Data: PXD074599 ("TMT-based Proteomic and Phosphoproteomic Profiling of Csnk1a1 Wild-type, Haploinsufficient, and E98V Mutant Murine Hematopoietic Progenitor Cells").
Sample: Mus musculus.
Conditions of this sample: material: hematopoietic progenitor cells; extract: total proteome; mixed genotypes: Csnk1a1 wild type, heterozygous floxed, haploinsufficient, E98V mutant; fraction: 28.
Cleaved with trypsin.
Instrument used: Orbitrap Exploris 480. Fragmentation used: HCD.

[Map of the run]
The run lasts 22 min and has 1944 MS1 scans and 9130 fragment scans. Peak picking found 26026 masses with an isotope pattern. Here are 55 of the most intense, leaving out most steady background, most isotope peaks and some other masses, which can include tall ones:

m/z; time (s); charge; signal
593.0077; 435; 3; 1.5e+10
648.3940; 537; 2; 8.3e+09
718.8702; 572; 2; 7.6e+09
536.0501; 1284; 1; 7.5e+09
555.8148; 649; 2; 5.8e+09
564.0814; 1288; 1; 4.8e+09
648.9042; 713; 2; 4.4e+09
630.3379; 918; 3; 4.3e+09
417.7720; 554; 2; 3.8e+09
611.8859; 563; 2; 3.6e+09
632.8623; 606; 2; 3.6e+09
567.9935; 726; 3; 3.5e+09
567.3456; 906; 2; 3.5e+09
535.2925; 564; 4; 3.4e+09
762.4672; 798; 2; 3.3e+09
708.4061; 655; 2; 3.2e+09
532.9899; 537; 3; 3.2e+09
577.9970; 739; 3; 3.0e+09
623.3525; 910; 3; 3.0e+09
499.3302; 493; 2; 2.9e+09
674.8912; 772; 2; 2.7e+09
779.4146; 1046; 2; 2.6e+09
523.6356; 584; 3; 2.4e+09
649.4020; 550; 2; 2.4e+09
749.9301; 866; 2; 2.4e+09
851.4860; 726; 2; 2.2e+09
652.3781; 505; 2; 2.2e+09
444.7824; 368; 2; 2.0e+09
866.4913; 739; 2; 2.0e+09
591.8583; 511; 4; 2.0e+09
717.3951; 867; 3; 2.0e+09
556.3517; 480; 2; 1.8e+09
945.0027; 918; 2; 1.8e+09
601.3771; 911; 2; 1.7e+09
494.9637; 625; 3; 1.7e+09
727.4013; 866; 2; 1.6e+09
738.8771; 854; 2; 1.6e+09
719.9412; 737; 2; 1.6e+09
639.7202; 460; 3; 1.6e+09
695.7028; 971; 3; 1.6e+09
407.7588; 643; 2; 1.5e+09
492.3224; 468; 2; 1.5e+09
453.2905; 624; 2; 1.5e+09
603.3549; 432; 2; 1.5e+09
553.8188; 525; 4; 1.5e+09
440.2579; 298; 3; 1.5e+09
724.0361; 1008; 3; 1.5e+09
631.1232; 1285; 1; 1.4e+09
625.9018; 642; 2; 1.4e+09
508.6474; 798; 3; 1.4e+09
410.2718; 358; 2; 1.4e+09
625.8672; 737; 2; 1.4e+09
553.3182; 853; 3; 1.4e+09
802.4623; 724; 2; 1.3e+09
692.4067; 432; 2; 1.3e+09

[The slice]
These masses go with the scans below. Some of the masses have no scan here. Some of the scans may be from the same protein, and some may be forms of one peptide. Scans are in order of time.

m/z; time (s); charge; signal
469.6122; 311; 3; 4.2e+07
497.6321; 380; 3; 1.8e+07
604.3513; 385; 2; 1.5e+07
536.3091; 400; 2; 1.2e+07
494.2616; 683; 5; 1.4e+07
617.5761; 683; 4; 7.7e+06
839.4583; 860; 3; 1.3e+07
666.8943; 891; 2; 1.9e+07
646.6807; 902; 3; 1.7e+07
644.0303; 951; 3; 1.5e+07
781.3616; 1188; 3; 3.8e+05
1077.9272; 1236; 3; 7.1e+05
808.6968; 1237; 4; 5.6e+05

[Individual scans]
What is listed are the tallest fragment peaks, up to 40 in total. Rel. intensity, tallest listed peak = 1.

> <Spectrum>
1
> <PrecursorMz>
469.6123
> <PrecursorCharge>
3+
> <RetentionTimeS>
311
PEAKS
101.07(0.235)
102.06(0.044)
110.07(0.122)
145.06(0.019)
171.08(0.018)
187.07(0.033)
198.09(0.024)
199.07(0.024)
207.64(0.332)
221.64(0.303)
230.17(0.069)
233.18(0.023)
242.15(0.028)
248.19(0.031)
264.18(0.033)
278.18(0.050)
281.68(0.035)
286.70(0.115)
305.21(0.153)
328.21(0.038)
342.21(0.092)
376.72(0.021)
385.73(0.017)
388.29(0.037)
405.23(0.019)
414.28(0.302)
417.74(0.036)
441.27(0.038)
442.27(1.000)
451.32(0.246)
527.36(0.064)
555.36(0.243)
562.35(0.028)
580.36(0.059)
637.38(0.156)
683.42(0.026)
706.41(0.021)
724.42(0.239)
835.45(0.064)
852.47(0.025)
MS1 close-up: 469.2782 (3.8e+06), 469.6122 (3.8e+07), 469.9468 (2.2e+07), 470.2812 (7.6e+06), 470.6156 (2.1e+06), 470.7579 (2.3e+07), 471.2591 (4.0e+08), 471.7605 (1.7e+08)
Peaks accounted for: [(101.07, "Imm-Q"), (102.06, "Imm-E"), (110.07, "Imm-H"), (145.06, "int. SG"), (187.07, "int. GE"), (221.64, "b1^2"), (242.15, "int. LQ"), (278.18, "b2^2"), (281.68, "y2-H2O^2"), (305.21, "intact tag"), (342.21, "b3^2"), (376.72, "b4-H2O^2"), (385.73, "b4^2"), (405.23, "b5-H2O^2"), (414.28, "a1"), (417.74, "y5-H2O^2"), (442.27, "b1"), (451.32, "y1"), (527.36, "a2"), (555.36, "b2"), (562.35, "y2-H2O"), (580.36, "y2"), (637.38, "y3"), (683.42, "b3"), (706.41, "y4-H2O"), (724.42, "y4"), (835.45, "y5-NH3"), (852.47, "y5")]
Candidates: {"(tmtpro)-HLQSGEK(tmtpro)": "near certain"}
From: Cell cycle and apoptosis regulator protein 2 (Ccar2, Q8VDP4)

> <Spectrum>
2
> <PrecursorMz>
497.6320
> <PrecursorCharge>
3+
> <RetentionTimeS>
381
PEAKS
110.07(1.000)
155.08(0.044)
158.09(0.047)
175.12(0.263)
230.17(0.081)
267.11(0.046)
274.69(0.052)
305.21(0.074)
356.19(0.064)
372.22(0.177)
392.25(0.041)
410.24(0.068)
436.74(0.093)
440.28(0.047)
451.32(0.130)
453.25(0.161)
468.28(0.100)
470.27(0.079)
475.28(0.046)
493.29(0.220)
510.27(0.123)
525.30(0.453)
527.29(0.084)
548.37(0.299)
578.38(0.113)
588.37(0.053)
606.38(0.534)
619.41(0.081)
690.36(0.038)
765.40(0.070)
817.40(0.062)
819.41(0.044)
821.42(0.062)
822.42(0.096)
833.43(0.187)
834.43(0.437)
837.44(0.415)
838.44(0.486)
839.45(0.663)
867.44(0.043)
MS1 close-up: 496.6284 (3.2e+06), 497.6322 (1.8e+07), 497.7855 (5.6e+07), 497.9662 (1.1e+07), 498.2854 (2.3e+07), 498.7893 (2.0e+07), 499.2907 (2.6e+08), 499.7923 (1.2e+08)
Peaks accounted for: [(110.07, "Imm-H"), (274.69, "y2^2"), (305.21, "intact tag"), (372.22, "b4^2"), (392.25, "b1"), (436.74, "b5^2"), (451.32, "y1"), (475.28, "b2-H2O"), (493.29, "b2"), (548.37, "y2"), (578.38, "a3"), (588.37, "b3-H2O"), (606.38, "b3"), (619.41, "y3")]
Candidates: {"(tmtpro)-STLHEAPK(tmtpro)": "near certain"}
From: Nuclear receptor corepressor 1 (Ncor1, Q5RIM6)

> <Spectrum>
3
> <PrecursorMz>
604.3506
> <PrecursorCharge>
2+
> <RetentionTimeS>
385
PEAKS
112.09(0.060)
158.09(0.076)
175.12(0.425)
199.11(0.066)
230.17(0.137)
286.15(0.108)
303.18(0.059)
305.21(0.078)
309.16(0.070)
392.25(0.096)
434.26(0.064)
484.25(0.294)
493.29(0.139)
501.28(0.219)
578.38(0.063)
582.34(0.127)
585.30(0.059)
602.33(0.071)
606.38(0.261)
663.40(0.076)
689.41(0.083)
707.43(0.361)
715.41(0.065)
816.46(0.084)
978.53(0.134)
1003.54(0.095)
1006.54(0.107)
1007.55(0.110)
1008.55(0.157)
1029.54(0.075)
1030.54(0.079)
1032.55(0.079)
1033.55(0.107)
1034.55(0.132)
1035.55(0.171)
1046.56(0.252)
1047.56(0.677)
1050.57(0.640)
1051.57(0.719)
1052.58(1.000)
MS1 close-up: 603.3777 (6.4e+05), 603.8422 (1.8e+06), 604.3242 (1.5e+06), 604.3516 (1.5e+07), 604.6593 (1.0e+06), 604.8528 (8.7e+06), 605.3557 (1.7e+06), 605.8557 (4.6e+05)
Peaks accounted for: [(112.09, "Imm-R-NH3"), (158.09, "y1-NH3"), (175.12, "y1"), (286.15, "y2-NH3"), (303.18, "y2"), (305.21, "intact tag"), (392.25, "b1"), (484.25, "y4-NH3"), (493.29, "b2"), (501.28, "y4"), (578.38, "a3"), (585.30, "y5-NH3"), (602.33, "y5"), (606.38, "b3"), (689.41, "b4-H2O"), (707.43, "b4"), (715.41, "y6"), (816.46, "y7")]
Candidates: {"(tmtpro)-STLTPTQR": "near certain"}
From: Nuclear receptor corepressor 1 (Ncor1, Q5RIM6)

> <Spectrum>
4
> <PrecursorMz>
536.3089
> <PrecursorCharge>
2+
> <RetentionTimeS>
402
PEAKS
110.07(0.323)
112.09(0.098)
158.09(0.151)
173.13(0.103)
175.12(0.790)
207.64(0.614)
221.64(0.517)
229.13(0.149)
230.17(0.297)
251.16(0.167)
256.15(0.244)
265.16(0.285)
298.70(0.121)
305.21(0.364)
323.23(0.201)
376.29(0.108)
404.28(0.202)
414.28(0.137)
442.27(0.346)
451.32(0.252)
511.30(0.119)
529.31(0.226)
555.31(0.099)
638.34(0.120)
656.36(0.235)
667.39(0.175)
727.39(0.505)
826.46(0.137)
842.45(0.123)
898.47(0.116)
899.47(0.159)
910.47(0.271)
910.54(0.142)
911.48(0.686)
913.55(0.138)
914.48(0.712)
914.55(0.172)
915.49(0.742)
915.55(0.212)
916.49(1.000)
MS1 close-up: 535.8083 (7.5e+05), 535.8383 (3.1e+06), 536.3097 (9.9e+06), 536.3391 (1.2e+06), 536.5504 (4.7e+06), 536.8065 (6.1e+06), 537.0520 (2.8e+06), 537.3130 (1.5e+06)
Peaks accounted for: [(112.09, "Imm-R-NH3"), (158.09, "y1-NH3"), (175.12, "y1"), (229.13, "y2-NH3"), (305.21, "intact tag"), (555.31, "b2"), (638.34, "b3-H2O"), (656.36, "b3"), (727.39, "b4"), (826.46, "b5")]
Candidates: {"(tmtpro)-SYTAVAR": "near certain"}
From: DNA-dependent protein kinase catalytic subunit (Prkdc, P97313)

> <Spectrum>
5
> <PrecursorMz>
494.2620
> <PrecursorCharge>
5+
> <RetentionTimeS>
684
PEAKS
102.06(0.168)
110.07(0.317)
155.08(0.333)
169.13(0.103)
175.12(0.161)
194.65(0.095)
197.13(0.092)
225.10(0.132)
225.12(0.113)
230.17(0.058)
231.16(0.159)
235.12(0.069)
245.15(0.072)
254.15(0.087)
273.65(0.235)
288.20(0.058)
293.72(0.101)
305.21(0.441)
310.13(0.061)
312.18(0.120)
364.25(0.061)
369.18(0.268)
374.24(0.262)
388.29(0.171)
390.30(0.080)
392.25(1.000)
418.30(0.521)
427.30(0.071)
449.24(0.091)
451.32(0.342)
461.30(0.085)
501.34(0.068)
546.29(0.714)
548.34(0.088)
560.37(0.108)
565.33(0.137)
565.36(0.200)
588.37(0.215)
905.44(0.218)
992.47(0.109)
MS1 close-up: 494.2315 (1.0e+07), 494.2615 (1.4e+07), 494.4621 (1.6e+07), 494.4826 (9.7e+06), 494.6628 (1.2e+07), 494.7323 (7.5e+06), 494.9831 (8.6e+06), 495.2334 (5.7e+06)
Peaks accounted for: [(110.07, "Imm-H"), (155.08, "int. PG"), (169.13, "int. PV-CO"), (175.12, "y1"), (197.13, "int. PV"), (225.10, "int. SH"), (225.12, "y3^2"), (235.12, "int. PH"), (254.15, "int. VPG"), (273.65, "y4^2"), (305.21, "intact tag"), (312.18, "y2"), (364.25, "a1"), (369.18, "int. PGVD"), (392.25, "b1"), (449.24, "y3"), (461.30, "a2"), (546.29, "y4"), (560.37, "a3"), (588.37, "b3"), (905.44, "y7"), (992.47, "y8")]
Candidates: {"(tmtpro)-SPVPGVDPVVSHSPFDPHHR": "very likely"}
From: Nuclear receptor corepressor 1 (Ncor1, Q5RIM6)

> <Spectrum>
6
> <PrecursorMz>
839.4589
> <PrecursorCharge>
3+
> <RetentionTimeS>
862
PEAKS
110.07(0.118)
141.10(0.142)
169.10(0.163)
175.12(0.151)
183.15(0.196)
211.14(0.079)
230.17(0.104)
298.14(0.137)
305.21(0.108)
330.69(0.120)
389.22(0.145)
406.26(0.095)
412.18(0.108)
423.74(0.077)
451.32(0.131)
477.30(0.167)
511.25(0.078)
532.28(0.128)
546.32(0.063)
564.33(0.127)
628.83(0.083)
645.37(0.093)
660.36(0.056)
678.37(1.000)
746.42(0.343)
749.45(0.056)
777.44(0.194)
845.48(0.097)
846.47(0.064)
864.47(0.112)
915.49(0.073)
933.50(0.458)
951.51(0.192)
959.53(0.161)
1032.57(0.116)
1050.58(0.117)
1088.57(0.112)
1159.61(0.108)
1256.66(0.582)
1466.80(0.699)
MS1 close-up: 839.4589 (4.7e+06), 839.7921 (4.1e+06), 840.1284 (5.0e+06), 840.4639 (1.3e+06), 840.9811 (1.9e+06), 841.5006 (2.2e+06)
Peaks accounted for: [(141.10, "int. PA-CO"), (169.10, "int. PA"), (175.12, "y1"), (183.15, "int. PL-CO"), (211.14, "int. PL"), (298.14, "int. PAE"), (305.21, "intact tag"), (406.26, "b1"), (412.18, "int. PAEN"), (477.30, "b2"), (511.25, "int. PAENV"), (532.28, "y5"), (546.32, "b3-H2O"), (564.33, "b3"), (628.83, "y12^2"), (645.37, "y6"), (660.36, "b4-H2O"), (678.37, "b4"), (746.42, "y7"), (749.45, "a5"), (777.44, "b5"), (845.48, "y8"), (846.47, "b6-H2O"), (864.47, "b6"), (933.50, "b7-H2O"), (951.51, "b7"), (959.53, "y9"), (1032.57, "b8-H2O"), (1050.58, "b8"), (1088.57, "y10"), (1159.61, "y11"), (1256.66, "y12"), (1466.80, "y14")]
Candidates: {"(tmtpro)-TASNVSSVPLPAENVTITAGQR": "near certain"}
From: Ubiquitin-associated protein 2-like (Ubap2l, Q80X50)

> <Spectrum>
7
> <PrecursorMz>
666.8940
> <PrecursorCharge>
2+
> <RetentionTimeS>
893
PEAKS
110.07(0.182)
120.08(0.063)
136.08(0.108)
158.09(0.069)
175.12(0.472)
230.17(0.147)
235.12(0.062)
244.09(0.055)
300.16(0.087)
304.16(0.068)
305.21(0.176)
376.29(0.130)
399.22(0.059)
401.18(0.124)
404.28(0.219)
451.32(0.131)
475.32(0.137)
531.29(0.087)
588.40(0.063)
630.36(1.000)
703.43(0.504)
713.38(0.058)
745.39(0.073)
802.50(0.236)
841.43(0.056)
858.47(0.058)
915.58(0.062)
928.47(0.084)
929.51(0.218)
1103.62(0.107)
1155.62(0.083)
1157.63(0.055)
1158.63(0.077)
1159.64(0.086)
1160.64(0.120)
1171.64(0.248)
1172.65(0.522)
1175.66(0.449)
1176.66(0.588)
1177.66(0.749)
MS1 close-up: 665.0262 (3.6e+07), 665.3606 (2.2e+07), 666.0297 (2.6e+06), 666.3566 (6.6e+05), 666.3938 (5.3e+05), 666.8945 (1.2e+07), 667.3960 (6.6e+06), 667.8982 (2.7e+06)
Peaks accounted for: [(158.09, "y1-NH3"), (175.12, "y1"), (244.09, "int. NE"), (300.16, "int. ALD"), (304.16, "y2"), (305.21, "intact tag"), (376.29, "a1"), (399.22, "int. ALDV"), (401.18, "y3-NH3"), (404.28, "b1"), (475.32, "b2"), (531.29, "y4"), (588.40, "b3"), (630.36, "y5"), (703.43, "b4"), (745.39, "y6"), (802.50, "b5"), (858.47, "y7"), (915.58, "b6"), (929.51, "y8")]
Candidates: {"(tmtpro)-VALDVLNER": "near certain"}
From: PWWP domain-containing DNA repair factor 3A (Pwwp3a, Q6DID5)

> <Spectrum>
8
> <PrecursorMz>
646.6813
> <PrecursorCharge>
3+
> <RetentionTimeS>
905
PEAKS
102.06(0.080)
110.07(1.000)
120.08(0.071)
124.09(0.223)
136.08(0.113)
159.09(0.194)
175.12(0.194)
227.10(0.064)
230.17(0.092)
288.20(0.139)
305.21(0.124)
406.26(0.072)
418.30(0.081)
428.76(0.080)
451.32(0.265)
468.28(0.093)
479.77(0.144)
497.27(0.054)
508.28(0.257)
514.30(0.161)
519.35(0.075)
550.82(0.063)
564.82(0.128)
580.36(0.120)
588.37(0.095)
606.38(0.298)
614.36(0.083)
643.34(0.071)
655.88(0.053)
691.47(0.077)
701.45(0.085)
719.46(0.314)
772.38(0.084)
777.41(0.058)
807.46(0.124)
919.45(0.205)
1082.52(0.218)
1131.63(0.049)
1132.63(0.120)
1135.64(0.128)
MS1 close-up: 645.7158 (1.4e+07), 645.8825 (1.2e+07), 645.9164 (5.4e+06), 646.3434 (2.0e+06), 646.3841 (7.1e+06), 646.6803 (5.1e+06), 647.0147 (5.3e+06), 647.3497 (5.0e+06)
Peaks accounted for: [(102.06, "Imm-E"), (110.07, "Imm-H"), (120.08, "Imm-F"), (136.08, "Imm-Y"), (175.12, "y1"), (227.10, "int. EP"), (288.20, "y2"), (305.21, "intact tag"), (406.26, "b1"), (428.76, "b5^2"), (497.27, "y4-NH3"), (514.30, "y4"), (519.35, "b2"), (588.37, "b3-H2O"), (606.38, "b3"), (643.34, "y5"), (691.47, "a4"), (701.45, "b4-H2O"), (719.46, "b4"), (772.38, "y6"), (919.45, "y7"), (1082.52, "y8")]
Candidates: {"(tmtpro)-TLSLHYFEEPELR": "near certain"}
From: Cleavage and polyadenylation specificity factor subunit 1 (Cpsf1, Q9EPU4)

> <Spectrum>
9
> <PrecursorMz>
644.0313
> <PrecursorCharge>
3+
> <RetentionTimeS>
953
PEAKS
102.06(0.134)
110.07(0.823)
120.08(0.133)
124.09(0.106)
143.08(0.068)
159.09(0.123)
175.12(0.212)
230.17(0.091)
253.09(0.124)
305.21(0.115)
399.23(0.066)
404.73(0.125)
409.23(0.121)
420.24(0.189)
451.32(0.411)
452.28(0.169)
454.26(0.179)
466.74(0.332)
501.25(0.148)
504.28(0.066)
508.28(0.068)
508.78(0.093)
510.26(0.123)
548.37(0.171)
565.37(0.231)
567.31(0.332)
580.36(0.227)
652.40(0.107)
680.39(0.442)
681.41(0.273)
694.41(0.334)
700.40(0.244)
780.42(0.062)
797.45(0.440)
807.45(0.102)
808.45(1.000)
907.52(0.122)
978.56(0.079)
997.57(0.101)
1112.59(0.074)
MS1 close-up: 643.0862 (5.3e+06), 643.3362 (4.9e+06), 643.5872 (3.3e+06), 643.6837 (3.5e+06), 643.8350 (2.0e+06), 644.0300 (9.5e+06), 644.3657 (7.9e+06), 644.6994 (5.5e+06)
Peaks accounted for: [(102.06, "Imm-E"), (120.08, "Imm-F"), (305.21, "intact tag"), (451.32, "y1"), (452.28, "b1"), (565.37, "b2"), (580.36, "y2"), (681.41, "y3"), (694.41, "b3"), (808.45, "b4"), (907.52, "b5"), (978.56, "b6")]
Candidates: {"(tmtpro)-FLENVAAAETEK(tmtpro)": "near certain"}
From: FH1/FH2 domain-containing protein 1 (Fhod1, Q6P9Q4)

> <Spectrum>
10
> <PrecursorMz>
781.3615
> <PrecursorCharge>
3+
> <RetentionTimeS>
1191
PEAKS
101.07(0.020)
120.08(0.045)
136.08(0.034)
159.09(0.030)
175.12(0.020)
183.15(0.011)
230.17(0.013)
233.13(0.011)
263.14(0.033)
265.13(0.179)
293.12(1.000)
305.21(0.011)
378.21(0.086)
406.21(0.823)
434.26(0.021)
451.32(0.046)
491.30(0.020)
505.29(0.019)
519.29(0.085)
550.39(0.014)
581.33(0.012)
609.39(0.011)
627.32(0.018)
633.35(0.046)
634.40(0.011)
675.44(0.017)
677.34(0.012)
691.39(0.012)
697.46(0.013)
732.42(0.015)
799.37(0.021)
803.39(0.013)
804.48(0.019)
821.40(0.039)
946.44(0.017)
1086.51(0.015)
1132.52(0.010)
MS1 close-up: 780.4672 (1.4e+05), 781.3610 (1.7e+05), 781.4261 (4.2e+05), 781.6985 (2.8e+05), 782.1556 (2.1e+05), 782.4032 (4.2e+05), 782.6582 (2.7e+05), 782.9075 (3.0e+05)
Peaks accounted for: [(120.08, "Imm-F"), (136.08, "Imm-Y"), (159.09, "Imm-W"), (175.12, "y1"), (305.21, "intact tag"), (627.32, "y5"), (677.34, "b4"), (799.37, "y7"), (803.39, "b6-H2O"), (821.40, "b6"), (946.44, "y8"), (1132.52, "y9")]
Candidates: {"(tmtpro)-DAADSGPYEWFGDFASFR": "very likely"}
From: EEF1A lysine methyltransferase 4 (Eef1akmt4, P0DPE0) (or a close relative)

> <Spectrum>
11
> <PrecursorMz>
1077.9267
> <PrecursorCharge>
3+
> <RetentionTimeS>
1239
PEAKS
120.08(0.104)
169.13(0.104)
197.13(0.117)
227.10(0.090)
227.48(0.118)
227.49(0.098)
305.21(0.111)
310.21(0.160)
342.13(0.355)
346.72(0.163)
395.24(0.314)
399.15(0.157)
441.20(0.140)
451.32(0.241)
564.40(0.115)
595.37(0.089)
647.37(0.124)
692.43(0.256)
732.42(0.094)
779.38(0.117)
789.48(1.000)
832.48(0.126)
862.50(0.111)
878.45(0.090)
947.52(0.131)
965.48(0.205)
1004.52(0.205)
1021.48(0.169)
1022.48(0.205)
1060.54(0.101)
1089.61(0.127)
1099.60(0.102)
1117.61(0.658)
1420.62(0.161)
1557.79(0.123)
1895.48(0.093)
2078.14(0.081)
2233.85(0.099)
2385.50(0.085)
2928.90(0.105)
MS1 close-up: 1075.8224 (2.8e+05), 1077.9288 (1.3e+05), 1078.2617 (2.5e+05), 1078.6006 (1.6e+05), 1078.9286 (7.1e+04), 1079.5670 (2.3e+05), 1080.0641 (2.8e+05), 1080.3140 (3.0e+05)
Peaks accounted for: [(120.08, "Imm-F"), (227.10, "int. PE"), (305.21, "intact tag"), (342.13, "int. PED"), (346.72, "y4^2"), (395.24, "y5^2"), (441.20, "int. PEDV"), (451.32, "y1"), (595.37, "y3"), (692.43, "y4"), (789.48, "y5"), (832.48, "b5"), (1004.52, "b7"), (1089.61, "a8"), (1099.60, "b8-H2O"), (1117.61, "b8"), (1557.79, "b12")]
Candidates: {"(tmtpro)-AEVLDDGLPEDVLFGNLDLLPPSGK(tmtpro)": "very likely"}
From: Cell cycle and apoptosis regulator protein 2 (Ccar2, Q8VDP4)

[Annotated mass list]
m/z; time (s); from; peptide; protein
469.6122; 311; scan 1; (tmtpro)-HLQSGEK(tmtpro); Ccar2
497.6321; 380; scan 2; (tmtpro)-STLHEAPK(tmtpro); Ncor1
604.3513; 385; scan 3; (tmtpro)-STLTPTQR; Ncor1
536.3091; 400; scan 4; (tmtpro)-SYTAVAR; Prkdc
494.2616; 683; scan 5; (tmtpro)-SPVPGVDPVVSHSPFDPHHR; Ncor1
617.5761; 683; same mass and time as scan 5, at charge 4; (tmtpro)-SPVPGVDPVVSHSPFDPHHR; Ncor1
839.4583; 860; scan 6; (tmtpro)-TASNVSSVPLPAENVTITAGQR; Ubap2l
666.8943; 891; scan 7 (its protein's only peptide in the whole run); (tmtpro)-VALDVLNER; Pwwp3a (rests on one peptide)
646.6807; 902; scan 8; (tmtpro)-TLSLHYFEEPELR; Cpsf1
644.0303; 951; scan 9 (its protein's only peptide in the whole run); (tmtpro)-FLENVAAAETEK(tmtpro); Fhod1 (rests on one peptide)
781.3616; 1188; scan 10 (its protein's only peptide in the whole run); (tmtpro)-DAADSGPYEWFGDFASFR; Eef1akmt4 (or a close relative) (rests on one peptide)
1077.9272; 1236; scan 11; (tmtpro)-AEVLDDGLPEDVLFGNLDLLPPSGK(tmtpro); Ccar2
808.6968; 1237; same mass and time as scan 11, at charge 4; (tmtpro)-AEVLDDGLPEDVLFGNLDLLPPSGK(tmtpro); Ccar2

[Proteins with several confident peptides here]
- Scans 1 and 11: 2 peptides of Cell cycle and apoptosis regulator protein 2 (Ccar2, Q8VDP4). These scans cover residues 48-54 and 763-787 of its 922 residues.
- Scans 2, 3 and 5: 3 peptides of Nuclear receptor corepressor 1 (Ncor1, Q5RIM6). These scans cover residues 1471-1478, 1527-1534 and 1541-1560 of its 2454 residues.